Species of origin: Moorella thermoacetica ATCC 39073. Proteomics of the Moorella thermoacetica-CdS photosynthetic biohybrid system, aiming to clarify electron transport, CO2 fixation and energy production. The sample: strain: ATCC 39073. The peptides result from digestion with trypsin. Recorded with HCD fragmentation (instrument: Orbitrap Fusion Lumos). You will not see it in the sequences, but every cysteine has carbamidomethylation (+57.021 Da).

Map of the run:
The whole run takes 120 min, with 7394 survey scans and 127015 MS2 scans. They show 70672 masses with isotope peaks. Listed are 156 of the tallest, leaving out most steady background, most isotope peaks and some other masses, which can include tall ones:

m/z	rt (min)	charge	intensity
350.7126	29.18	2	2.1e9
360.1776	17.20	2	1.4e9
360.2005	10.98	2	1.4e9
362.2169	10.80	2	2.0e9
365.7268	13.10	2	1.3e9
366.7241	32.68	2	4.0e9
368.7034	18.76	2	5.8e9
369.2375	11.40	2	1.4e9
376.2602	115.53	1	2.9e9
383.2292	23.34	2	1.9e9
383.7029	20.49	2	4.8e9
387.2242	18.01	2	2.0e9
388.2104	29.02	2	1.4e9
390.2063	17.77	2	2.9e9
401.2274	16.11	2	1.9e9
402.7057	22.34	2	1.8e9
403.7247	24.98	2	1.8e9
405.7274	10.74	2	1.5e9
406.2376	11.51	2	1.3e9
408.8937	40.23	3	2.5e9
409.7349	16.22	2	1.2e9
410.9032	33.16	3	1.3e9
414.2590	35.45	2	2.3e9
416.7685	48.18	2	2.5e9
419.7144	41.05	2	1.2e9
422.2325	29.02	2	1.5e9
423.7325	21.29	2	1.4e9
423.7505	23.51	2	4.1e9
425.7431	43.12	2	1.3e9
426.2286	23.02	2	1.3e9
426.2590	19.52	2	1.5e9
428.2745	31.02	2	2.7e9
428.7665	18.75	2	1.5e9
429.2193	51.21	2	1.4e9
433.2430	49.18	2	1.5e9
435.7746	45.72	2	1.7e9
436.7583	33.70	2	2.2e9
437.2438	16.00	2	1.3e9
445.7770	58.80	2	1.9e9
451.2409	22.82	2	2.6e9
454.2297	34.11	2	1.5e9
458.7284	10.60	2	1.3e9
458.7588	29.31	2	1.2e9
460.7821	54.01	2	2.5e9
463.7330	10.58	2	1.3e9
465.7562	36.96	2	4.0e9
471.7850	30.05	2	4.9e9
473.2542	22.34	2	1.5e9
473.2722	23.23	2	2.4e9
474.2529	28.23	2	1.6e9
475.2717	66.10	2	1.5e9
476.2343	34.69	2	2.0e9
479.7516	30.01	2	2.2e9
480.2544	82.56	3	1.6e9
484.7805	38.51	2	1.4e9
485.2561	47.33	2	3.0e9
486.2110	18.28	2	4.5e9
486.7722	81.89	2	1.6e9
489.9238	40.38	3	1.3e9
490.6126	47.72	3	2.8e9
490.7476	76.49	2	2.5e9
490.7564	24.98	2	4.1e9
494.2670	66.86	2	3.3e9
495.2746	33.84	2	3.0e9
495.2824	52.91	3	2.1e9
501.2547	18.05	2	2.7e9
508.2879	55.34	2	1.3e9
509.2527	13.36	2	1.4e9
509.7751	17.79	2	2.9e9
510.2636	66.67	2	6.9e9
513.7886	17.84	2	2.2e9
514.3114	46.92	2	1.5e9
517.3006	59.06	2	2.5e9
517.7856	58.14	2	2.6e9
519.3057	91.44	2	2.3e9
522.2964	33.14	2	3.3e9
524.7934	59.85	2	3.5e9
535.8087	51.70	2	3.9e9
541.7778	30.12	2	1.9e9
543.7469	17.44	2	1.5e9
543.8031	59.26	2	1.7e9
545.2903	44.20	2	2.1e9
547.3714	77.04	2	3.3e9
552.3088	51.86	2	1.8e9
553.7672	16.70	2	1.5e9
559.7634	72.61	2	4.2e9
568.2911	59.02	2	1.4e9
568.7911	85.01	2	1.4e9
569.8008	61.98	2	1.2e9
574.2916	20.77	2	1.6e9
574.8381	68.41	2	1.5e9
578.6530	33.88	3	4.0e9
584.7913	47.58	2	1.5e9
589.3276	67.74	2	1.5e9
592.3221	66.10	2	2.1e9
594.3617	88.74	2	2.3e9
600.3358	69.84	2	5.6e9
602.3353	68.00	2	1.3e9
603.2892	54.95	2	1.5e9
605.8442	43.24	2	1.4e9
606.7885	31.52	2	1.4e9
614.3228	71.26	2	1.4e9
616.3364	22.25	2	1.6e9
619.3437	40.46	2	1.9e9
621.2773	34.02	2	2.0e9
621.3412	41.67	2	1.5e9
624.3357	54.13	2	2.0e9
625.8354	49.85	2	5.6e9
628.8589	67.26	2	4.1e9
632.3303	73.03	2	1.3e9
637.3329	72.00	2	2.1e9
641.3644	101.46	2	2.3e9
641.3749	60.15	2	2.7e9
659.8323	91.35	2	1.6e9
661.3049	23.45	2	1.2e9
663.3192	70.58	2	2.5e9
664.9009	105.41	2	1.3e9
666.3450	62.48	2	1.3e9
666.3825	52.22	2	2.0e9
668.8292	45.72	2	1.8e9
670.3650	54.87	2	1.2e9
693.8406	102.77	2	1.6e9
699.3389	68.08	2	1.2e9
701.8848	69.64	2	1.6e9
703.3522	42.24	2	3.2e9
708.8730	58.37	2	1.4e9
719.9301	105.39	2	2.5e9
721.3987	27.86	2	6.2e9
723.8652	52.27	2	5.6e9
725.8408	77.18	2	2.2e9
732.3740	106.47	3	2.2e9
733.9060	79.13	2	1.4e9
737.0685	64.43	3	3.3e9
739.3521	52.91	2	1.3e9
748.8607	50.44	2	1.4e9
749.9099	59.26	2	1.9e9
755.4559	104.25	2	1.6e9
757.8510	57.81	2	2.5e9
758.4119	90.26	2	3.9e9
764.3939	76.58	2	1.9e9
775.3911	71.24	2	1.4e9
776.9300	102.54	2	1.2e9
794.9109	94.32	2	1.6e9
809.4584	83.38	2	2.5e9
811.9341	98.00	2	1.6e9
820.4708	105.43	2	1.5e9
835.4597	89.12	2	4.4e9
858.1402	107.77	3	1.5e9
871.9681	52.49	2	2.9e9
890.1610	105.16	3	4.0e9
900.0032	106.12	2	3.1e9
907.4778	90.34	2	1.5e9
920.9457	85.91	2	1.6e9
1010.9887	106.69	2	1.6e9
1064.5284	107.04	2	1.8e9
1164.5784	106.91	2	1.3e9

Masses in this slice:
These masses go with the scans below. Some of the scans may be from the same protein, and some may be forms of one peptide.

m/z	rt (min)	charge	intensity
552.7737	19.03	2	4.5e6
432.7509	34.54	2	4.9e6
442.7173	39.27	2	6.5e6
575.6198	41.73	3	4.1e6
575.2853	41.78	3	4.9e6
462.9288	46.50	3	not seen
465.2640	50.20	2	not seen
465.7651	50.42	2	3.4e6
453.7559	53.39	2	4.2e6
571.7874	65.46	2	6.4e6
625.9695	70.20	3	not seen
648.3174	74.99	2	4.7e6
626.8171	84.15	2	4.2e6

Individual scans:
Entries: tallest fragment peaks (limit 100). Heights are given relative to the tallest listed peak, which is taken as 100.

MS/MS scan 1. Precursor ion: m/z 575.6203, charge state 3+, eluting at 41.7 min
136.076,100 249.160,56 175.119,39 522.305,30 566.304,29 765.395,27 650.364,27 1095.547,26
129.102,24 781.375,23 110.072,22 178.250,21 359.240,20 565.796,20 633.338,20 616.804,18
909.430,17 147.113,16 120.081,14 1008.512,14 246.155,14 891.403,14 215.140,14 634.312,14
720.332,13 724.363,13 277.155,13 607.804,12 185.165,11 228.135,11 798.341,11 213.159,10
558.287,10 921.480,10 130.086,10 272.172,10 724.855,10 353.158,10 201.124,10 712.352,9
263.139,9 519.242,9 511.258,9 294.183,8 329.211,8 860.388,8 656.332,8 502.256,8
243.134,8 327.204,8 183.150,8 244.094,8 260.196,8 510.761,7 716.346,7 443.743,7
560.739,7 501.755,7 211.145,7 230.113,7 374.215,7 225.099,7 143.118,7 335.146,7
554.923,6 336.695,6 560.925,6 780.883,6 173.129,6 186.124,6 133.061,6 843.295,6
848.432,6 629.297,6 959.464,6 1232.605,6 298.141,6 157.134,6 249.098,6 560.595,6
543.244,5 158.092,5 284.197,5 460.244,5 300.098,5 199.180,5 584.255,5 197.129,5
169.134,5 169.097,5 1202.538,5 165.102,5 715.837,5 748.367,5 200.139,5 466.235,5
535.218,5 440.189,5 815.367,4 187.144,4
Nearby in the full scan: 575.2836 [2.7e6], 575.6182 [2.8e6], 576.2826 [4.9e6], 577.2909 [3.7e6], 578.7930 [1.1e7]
Interpreted peaks:
110.07 → H immonium
136.08 → Y immonium
158.09 → y_1-17
173.13 → LS-28 internal
175.12 → y_1
201.12 → LS internal
225.10 → HS internal
244.09 → DQ internal
246.16 → y_2
249.16 → a_2
277.16 → b_2
335.15 → SQH-18 internal
353.16 → SQH internal
359.24 → y_3
440.19 → SQHS internal
522.31 → y_4
607.80 → y_11-18^2+
616.80 → y_11^2+
629.30 → b_5
633.34 → y_5-17
650.36 → y_5
715.84 → y_13-17^2+
716.35 → b_6
724.36 → y_13^2+
748.37 → y_6-17
765.40 → y_6
780.88 → y_14^2+
860.39 → b_8
921.48 → y_8
959.46 → b_9
1008.51 → y_9
1095.55 → y_10
1202.54 → b_11
1232.61 → y_11
First choice: YLSQHSSGVDQYLAR at M+1
Conf.: 99%

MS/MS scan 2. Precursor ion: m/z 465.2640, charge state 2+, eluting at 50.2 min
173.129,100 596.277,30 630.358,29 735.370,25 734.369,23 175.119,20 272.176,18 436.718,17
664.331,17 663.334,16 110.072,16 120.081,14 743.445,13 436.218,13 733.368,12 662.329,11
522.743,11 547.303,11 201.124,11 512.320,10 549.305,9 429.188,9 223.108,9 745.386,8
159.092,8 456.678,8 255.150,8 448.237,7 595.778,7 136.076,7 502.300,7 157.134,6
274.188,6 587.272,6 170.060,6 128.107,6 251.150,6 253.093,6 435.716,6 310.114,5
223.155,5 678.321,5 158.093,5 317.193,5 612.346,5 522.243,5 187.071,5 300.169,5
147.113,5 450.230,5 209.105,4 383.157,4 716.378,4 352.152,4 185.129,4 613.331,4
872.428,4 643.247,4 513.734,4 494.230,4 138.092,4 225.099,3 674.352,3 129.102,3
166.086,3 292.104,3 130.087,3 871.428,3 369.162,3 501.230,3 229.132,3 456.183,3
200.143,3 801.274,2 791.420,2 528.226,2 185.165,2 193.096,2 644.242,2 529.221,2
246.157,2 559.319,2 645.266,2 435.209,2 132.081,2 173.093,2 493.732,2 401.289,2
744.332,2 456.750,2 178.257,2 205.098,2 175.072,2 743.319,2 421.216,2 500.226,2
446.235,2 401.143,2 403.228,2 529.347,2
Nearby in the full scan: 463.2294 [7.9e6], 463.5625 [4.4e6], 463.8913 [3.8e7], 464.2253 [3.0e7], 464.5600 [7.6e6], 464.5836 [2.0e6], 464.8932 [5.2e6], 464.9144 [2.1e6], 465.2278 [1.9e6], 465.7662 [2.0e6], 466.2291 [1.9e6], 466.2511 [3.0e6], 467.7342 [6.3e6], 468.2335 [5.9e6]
Interpreted peaks:
158.09 → y_1-17
159.09 → W immonium
175.12 → y_1
272.18 → a_2
274.19 → y_2
300.17 → b_2
403.23 → y_3
456.75 → prec-17^2+
502.30 → y_4
612.35 → y_5-18
613.33 → y_5-17
630.36 → y_5
743.45 → y_6
First choice: WIQVEVR
Conf.: 99%

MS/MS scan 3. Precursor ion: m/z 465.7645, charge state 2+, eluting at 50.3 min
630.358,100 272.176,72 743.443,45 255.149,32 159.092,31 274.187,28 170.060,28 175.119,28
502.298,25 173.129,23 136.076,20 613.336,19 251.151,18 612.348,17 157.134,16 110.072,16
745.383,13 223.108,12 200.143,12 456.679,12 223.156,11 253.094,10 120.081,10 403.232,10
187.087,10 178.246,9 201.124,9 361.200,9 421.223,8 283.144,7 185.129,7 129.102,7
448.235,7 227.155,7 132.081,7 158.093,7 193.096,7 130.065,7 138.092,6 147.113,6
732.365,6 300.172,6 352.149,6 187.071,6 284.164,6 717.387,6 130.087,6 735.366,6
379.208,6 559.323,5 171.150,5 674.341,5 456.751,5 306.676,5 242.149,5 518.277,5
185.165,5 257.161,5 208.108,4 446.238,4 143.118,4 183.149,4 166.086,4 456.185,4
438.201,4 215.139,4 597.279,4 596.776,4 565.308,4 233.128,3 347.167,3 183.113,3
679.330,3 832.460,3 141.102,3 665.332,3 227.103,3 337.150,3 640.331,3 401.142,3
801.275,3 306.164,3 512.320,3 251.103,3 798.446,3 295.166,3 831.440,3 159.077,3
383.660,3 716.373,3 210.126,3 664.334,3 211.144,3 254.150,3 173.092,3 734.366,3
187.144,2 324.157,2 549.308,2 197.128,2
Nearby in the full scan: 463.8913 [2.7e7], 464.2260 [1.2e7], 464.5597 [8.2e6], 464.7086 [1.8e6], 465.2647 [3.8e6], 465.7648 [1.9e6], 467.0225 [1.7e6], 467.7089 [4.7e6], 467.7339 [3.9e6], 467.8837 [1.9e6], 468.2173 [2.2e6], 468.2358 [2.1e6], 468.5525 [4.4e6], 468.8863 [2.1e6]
Interpreted peaks:
158.09 → y_1-17
159.09 → W immonium
175.12 → y_1
242.15 → IQ internal
257.16 → y_2-17
272.18 → a_2
274.19 → y_2
300.17 → b_2
306.68 → y_5-18^2+
403.23 → y_3
456.75 → prec-17^2+
502.30 → y_4
612.35 → y_5-18
613.34 → y_5-17
630.36 → y_5
743.44 → y_6
First choice: WIQVEVR at M+1
Conf.: 99%

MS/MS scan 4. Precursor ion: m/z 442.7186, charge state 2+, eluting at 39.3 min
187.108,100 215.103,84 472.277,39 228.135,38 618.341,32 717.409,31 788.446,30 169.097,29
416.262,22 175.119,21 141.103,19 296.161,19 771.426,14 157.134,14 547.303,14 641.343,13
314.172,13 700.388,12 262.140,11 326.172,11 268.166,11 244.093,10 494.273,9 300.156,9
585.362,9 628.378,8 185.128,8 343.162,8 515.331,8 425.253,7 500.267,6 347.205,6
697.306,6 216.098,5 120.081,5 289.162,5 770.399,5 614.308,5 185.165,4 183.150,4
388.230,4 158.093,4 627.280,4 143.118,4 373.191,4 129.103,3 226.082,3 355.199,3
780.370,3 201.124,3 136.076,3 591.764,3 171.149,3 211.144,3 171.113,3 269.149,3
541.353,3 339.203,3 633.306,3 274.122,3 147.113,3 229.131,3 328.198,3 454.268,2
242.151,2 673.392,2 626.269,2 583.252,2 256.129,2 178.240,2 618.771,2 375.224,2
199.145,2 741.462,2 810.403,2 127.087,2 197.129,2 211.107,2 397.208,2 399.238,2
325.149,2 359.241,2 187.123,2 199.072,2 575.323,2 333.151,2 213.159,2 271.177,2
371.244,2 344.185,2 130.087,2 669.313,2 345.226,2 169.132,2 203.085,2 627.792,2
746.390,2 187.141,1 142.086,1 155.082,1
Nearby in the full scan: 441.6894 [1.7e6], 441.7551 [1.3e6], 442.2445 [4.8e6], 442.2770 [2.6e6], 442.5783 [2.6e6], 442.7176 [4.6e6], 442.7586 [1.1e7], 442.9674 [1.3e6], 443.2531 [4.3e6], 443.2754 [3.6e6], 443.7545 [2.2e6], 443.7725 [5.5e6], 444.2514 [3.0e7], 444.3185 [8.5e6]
Interpreted peaks:
120.08 → F immonium
158.09 → y_1-17
175.12 → y_1
216.10 → a_2
226.08 → b_2-18
244.09 → b_2
347.21 → y_3
494.27 → y_4
641.34 → y_5
First choice: NEFFATR
Conf.: 90%
Apparently also in the isolation window: LADIPIDK (2+, m/z 442.76): y_1 147.11, b_2 185.13, y_2 262.14, b_3 300.16, y_3 375.22, y_4 472.28, y_5 585.36, y_6 700.39, y_7 771.43

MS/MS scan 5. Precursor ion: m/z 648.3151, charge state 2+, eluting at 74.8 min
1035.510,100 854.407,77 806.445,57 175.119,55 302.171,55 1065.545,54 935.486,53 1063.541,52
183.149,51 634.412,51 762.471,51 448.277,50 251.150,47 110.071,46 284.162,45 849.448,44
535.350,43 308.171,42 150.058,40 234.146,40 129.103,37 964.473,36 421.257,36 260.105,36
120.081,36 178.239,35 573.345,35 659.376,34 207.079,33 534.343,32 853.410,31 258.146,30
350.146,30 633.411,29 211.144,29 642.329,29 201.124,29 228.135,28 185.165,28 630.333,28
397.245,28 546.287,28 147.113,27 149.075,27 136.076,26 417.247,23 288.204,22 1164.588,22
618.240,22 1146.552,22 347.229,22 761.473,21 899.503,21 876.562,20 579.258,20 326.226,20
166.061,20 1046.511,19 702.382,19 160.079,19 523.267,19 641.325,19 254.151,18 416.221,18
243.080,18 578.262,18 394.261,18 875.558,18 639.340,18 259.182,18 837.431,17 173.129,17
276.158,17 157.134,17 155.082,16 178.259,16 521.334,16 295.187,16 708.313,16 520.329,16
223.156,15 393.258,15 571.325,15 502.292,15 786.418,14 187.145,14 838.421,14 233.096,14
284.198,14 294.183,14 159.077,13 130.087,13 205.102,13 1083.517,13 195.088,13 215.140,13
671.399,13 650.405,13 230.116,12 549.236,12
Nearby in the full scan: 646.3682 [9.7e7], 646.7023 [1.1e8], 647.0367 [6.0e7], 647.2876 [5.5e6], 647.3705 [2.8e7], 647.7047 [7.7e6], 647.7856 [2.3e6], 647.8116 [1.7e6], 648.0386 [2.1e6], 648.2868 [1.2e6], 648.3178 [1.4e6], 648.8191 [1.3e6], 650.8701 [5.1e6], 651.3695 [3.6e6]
Interpreted peaks:
120.08 → F immonium
175.12 → y_1
205.10 → a_2
233.10 → b_2
288.20 → y_2
417.25 → y_3
523.27 → y_8-18^2+
546.29 → y_4
659.38 → y_5
806.45 → y_6
935.49 → y_7
1046.51 → y_8-17
1063.54 → y_8
1164.59 → y_9
First choice: MTQEFLEELR
Conf.: 90%
Apparently also in the isolation window: MQADFEGVLER (2+, m/z 647.81): b_2 260.11, y_6 702.38, y_7 849.45, y_8 964.47, y_9 1035.51

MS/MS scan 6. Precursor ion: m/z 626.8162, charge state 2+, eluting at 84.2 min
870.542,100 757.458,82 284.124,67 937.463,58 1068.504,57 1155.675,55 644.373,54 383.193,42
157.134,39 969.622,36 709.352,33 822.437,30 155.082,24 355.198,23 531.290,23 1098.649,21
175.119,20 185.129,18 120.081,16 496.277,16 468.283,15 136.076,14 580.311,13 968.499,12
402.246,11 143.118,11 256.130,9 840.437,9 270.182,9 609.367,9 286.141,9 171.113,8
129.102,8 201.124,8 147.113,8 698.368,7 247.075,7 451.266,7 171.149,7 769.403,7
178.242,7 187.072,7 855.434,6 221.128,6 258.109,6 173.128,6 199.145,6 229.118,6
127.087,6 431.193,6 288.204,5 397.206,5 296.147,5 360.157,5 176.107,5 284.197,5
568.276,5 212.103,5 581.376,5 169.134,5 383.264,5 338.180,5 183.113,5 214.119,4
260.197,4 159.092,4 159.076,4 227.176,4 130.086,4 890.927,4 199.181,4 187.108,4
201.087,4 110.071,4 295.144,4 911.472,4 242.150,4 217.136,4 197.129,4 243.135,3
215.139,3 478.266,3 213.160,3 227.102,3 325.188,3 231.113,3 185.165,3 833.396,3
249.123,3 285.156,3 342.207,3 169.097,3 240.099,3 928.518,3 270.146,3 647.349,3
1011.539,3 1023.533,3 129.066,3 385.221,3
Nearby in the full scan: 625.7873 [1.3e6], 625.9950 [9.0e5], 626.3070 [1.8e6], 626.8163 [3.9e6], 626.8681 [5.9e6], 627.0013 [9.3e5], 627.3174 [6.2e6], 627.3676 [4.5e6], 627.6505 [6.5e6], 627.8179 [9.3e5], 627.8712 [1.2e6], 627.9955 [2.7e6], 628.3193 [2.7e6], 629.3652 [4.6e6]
Interpreted peaks:
136.08 → Y immonium
157.13 → a_2
175.12 → y_1
185.13 → b_2
338.18 → y_2
360.16 → LMD internal
431.19 → b_4
451.27 → y_3
580.31 → y_4
709.35 → y_5
822.44 → y_6
937.46 → y_7
1068.50 → y_8
First choice: ALMDIEEIYR
Conf.: 99%

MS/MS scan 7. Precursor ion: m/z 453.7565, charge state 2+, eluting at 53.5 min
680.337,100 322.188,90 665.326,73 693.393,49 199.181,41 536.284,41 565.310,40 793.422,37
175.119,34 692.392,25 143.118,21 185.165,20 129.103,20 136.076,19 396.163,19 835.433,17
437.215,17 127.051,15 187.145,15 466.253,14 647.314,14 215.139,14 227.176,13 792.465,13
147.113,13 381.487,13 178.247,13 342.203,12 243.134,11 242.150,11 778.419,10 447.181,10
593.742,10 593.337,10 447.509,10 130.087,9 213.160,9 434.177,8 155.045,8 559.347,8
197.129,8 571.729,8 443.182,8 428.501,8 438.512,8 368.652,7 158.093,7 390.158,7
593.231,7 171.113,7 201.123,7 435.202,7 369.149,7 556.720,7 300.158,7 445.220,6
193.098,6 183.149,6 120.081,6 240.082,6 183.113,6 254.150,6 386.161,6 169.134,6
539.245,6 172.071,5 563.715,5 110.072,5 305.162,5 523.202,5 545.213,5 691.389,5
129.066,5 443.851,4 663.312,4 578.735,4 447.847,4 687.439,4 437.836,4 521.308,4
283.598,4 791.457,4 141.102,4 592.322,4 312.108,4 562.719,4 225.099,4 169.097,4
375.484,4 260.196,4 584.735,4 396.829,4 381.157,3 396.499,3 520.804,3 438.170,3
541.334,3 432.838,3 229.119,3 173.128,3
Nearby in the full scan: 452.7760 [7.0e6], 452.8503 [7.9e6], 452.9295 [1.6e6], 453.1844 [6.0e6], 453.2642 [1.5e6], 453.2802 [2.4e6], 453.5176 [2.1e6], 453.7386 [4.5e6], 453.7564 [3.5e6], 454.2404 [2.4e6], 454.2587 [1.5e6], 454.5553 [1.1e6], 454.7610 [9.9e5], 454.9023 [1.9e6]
Interpreted peaks:
136.08 → Y immonium
158.09 → y_1-17
175.12 → y_1
199.18 → a_2
227.18 → b_2
342.20 → b_3
435.20 → y_4-17
565.31 → y_5
663.31 → y_6-17
680.34 → y_6
793.42 → y_7
First choice: ILDIGGYR
Conf.: 45%

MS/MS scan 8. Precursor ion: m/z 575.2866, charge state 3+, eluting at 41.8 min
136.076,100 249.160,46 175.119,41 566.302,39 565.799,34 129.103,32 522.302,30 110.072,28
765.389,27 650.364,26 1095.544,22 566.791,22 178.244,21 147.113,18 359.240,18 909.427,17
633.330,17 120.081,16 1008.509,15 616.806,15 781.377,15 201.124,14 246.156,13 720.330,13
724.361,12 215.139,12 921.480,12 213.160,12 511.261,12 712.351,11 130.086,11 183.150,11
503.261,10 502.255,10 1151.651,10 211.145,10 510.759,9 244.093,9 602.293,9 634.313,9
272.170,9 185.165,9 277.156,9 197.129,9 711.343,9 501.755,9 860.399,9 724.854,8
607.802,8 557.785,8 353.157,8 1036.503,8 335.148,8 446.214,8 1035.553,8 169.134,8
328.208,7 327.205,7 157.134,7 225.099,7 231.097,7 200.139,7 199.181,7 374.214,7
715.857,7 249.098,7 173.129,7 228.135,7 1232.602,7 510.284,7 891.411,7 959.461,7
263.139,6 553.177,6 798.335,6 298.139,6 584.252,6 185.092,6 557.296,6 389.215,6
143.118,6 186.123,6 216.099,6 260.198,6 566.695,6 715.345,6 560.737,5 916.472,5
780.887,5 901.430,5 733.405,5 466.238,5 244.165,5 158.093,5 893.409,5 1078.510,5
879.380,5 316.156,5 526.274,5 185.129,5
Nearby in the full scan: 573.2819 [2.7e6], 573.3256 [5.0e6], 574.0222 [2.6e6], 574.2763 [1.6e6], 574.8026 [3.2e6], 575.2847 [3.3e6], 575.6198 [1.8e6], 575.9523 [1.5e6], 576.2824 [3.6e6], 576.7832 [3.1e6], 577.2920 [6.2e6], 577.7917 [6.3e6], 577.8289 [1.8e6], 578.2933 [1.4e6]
Interpreted peaks:
110.07 → H immonium
136.08 → Y immonium
158.09 → y_1-17
175.12 → y_1
246.16 → y_2
249.16 → a_2
277.16 → b_2
335.15 → SQH-18 internal
353.16 → SQH internal
359.24 → y_3
466.24 → LSQH internal
522.30 → y_4
607.80 → y_11-18^2+
616.81 → y_11^2+
633.33 → y_5-17
650.36 → y_5
715.35 → y_13-18^2+
765.39 → y_6
780.89 → y_14^2+
921.48 → y_8
959.46 → b_9
1008.51 → y_9
1078.51 → y_10-17
1095.54 → y_10
1232.60 → y_11
First choice: YLSQHSSGVDQYLAR
Conf.: 99%

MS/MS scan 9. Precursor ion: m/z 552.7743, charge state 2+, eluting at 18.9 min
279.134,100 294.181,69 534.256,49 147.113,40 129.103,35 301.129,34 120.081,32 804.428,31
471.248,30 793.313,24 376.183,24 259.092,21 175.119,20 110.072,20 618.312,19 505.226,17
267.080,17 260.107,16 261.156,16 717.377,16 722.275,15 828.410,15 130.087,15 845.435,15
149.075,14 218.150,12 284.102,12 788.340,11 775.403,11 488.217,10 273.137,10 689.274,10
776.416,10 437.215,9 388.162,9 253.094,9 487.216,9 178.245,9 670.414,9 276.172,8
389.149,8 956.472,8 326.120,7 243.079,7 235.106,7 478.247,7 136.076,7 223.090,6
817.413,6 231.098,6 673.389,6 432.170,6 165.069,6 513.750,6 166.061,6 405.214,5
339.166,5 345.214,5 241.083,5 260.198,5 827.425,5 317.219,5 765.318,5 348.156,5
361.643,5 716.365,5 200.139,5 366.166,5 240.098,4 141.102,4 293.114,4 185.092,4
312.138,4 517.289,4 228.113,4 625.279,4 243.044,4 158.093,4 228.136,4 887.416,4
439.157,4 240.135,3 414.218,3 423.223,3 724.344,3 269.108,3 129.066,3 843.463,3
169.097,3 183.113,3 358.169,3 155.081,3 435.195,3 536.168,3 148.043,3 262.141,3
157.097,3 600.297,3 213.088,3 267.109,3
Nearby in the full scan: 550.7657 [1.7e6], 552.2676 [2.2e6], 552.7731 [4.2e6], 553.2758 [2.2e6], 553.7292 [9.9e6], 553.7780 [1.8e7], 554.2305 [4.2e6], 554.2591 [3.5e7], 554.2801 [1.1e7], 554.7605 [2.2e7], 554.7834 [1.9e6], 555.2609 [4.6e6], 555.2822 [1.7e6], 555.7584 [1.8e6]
Interpreted peaks:
110.07 → H immonium
129.10 → y_1-18
130.09 → y_1-17
136.08 → Y immonium
147.11 → y_1
200.14 → y_2-18
218.15 → y_2
273.14 → a_2
301.13 → b_2
317.22 → y_3
389.15 → MEQ internal
432.17 → b_3
471.25 → y_8^2+
488.22 → MEQV internal
673.39 → y_6
689.27 → b_5
788.34 → b_6
804.43 → y_7
887.42 → b_7
First choice: YHMEQVVAK
Conf.: 90%

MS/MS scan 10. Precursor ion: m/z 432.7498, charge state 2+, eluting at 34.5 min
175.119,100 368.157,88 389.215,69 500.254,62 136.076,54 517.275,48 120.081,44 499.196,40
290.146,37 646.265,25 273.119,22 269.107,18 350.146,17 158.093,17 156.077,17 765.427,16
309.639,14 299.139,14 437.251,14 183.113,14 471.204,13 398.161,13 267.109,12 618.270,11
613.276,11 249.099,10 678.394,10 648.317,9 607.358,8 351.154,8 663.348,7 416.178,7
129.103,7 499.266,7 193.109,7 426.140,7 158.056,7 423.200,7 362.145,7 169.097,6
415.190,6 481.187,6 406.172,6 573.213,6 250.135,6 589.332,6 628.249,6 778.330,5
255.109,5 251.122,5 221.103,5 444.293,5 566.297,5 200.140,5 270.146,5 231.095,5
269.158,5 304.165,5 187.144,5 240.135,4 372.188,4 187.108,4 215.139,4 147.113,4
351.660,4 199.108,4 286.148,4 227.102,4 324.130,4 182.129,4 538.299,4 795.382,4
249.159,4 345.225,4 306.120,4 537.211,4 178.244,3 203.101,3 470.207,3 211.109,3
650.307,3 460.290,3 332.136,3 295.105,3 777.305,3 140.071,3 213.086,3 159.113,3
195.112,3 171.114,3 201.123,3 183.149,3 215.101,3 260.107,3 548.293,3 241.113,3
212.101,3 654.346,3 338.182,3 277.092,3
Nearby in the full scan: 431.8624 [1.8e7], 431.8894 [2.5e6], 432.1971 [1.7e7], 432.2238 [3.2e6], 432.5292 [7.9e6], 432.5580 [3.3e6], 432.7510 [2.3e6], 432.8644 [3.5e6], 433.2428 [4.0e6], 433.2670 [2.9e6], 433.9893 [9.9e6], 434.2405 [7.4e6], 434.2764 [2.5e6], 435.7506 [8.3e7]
Interpreted peaks:
136.08 → Y immonium
158.09 → y_1-17
159.11 → a_2
169.10 → b_2-18
175.12 → y_1
187.11 → b_2
240.14 → b_3-18
345.23 → y_3
444.29 → y_4
607.36 → y_5
678.39 → y_6
765.43 → y_7
First choice: VSAYVLGR
Conf.: 99%
Apparently also in the isolation window: TEHMFMQVDR (3+, m/z 431.86): y_2 290.15, b_3 368.16, y_3 389.22, b_4 499.20, y_4 517.28, b_5 646.27, y_5 648.32, b_6 777.31, y_6 795.38

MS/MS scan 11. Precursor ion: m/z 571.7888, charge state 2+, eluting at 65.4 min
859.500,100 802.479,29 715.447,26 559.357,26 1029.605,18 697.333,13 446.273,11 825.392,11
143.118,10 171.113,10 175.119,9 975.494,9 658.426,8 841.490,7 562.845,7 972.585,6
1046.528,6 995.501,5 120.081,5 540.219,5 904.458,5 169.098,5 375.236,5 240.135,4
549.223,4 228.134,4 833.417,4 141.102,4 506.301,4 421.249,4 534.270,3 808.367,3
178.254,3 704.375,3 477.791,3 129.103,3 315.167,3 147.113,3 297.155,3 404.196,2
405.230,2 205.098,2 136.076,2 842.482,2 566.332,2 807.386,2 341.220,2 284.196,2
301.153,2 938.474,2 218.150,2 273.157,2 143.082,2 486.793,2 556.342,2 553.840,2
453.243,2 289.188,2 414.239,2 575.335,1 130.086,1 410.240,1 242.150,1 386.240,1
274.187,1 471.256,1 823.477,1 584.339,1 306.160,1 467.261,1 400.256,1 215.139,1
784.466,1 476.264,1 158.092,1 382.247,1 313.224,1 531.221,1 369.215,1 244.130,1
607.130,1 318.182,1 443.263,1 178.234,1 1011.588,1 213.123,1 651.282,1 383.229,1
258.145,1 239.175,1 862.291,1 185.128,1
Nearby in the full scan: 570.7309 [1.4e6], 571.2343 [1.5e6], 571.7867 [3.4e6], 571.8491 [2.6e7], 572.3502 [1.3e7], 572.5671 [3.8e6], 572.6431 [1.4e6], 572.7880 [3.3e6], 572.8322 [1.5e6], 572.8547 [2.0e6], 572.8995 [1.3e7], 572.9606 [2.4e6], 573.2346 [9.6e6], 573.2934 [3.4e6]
Interpreted peaks:
120.08 → F immonium
136.08 → Y immonium
158.09 → y_1-17
175.12 → y_1
205.10 → b_2
306.16 → y_2
318.18 → b_3
404.20 → y_6-18^2+
405.23 → y_3
534.27 → y_4
697.33 → y_5
807.39 → y_6-18
808.37 → y_6-17
825.39 → y_6
938.47 → y_7
995.50 → y_8
First choice: FGIQYEVMR
Conf.: 90%
Apparently also in the isolation window: LGIGSGVLATVR (2+, m/z 571.85): b_2 171.11, y_2 274.19, b_3 284.20, b_4 341.22, y_3 375.24, y_4 446.27, y_5 559.36, b_7 584.34, y_6 658.43, y_7 715.45, y_8 802.48, y_9 859.50, y_10 972.59, y_11 1029.61

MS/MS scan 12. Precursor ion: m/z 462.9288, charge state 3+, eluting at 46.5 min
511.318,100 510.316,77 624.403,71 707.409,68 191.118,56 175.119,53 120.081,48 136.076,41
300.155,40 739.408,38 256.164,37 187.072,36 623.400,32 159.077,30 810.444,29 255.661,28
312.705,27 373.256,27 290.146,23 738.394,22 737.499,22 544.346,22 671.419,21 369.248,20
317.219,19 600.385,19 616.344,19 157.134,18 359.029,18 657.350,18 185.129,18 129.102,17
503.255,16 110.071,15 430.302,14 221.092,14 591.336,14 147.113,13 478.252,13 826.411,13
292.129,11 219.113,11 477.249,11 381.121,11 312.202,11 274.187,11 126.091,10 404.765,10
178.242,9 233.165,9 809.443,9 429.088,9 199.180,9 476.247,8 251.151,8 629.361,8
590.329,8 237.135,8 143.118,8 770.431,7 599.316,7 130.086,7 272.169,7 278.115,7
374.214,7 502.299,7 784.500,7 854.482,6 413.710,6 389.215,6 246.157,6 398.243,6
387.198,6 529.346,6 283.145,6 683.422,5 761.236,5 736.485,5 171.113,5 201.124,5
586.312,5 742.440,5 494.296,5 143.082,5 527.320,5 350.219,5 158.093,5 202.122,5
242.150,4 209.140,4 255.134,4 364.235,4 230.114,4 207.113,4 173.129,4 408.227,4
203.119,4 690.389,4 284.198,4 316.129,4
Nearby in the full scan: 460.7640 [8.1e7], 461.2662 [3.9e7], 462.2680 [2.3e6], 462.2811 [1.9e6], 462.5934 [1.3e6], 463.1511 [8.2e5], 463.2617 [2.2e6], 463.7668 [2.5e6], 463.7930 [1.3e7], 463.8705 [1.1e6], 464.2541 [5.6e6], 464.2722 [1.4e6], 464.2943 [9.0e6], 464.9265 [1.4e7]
Interpreted peaks:
120.08 → F immonium
158.09 → y_1-17
175.12 → y_1
374.21 → y_3
503.26 → y_4
586.31 → b_5
599.32 → y_5-17
616.34 → y_5
629.36 → y_11^2+
657.35 → b_6
742.44 → a_7
770.43 → b_7
First choice: QRPGFAILEAQR at M+1
Conf.: 80%

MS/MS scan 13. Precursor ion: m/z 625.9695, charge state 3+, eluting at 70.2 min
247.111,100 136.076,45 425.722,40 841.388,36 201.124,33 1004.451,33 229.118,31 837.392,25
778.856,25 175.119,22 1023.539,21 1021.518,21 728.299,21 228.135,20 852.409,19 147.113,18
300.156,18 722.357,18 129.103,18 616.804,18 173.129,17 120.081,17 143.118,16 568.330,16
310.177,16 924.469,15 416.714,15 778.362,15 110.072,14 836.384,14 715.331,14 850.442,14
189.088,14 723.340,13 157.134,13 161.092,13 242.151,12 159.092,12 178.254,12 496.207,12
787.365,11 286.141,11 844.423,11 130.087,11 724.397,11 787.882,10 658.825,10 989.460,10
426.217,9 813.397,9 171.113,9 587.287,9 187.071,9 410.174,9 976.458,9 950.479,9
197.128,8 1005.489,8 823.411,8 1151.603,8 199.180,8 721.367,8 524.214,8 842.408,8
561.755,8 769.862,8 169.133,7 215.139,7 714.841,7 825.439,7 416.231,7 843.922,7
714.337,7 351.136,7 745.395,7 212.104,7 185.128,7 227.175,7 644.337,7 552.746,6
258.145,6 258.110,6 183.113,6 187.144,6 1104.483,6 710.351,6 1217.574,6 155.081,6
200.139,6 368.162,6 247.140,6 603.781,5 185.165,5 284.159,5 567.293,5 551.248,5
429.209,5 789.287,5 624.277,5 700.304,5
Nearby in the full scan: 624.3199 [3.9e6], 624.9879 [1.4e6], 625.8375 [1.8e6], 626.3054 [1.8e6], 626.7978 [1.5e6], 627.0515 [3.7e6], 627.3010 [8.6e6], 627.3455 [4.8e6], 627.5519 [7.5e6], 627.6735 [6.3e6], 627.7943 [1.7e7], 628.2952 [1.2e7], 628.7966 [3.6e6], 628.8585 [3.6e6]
Interpreted peaks:
110.07 → H immonium
120.08 → F immonium
129.10 → y_1-18
130.09 → y_1-17
136.08 → Y immonium
147.11 → y_1
161.09 → a_2
189.09 → b_2
284.16 → b_3-18
310.18 → y_2
551.25 → y_4-17
552.75 → y_8^2+
658.83 → y_10^2+
714.34 → y_11-18^2+
714.84 → y_11-17^2+
715.33 → y_5
723.34 → y_11^2+
778.36 → y_12-18^2+
778.86 → y_12-17^2+
787.37 → y_12^2+
843.92 → y_13^2+
844.42 → y_13^2+ M+1
852.41 → y_6
989.46 → y_7
1005.49 → b_9-18
1104.48 → y_8
1217.57 → y_9
First choice: TSIQEVLDHHFEEYK at M+1
Conf.: 99%

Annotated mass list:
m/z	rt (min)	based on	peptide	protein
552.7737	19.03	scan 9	YHMEQVVAK	TIGR02677 family protein (Q2RL71)
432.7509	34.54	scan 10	VSAYVLGR	TIGR02677 family protein (Q2RL71)
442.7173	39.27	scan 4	NEFFATR	TIGR02677 family protein (Q2RL71)
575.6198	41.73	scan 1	YLSQHSSGVDQYLAR at M+1	TIGR02677 family protein (Q2RL71)
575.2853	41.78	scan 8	YLSQHSSGVDQYLAR	TIGR02677 family protein (Q2RL71)
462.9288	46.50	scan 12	QRPGFAILEAQR at M+1 (uncertain)	TIGR02677 family protein (Q2RL71), if the peptide is right
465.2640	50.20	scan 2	WIQVEVR	TIGR02677 family protein (Q2RL71)
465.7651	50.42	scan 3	WIQVEVR at M+1	TIGR02677 family protein (Q2RL71)
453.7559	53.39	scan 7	ILDIGGYR (only a guess)	TIGR02677 family protein (Q2RL71), if the peptide is right
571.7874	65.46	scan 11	FGIQYEVMR	TIGR02677 family protein (Q2RL71)
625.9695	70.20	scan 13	TSIQEVLDHHFEEYK at M+1	TIGR02677 family protein (Q2RL71)
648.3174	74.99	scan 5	MTQEFLEELR	TIGR02677 family protein (Q2RL71)
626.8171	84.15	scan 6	ALMDIEEIYR	TIGR02677 family protein (Q2RL71)

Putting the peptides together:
- Scans 1, 2, 3, 4, 5, 6, 8, 9, 10, 11 and 13: 9 peptides of TIGR02677 family protein (Moth_0488, Q2RL71). These scans cover residues 39-47, 104-110, 171-180, 188-211, 259-265, 275-284, 310-324 and 406-413 of its 485 residues. Scans 7 and 12 may belong here too.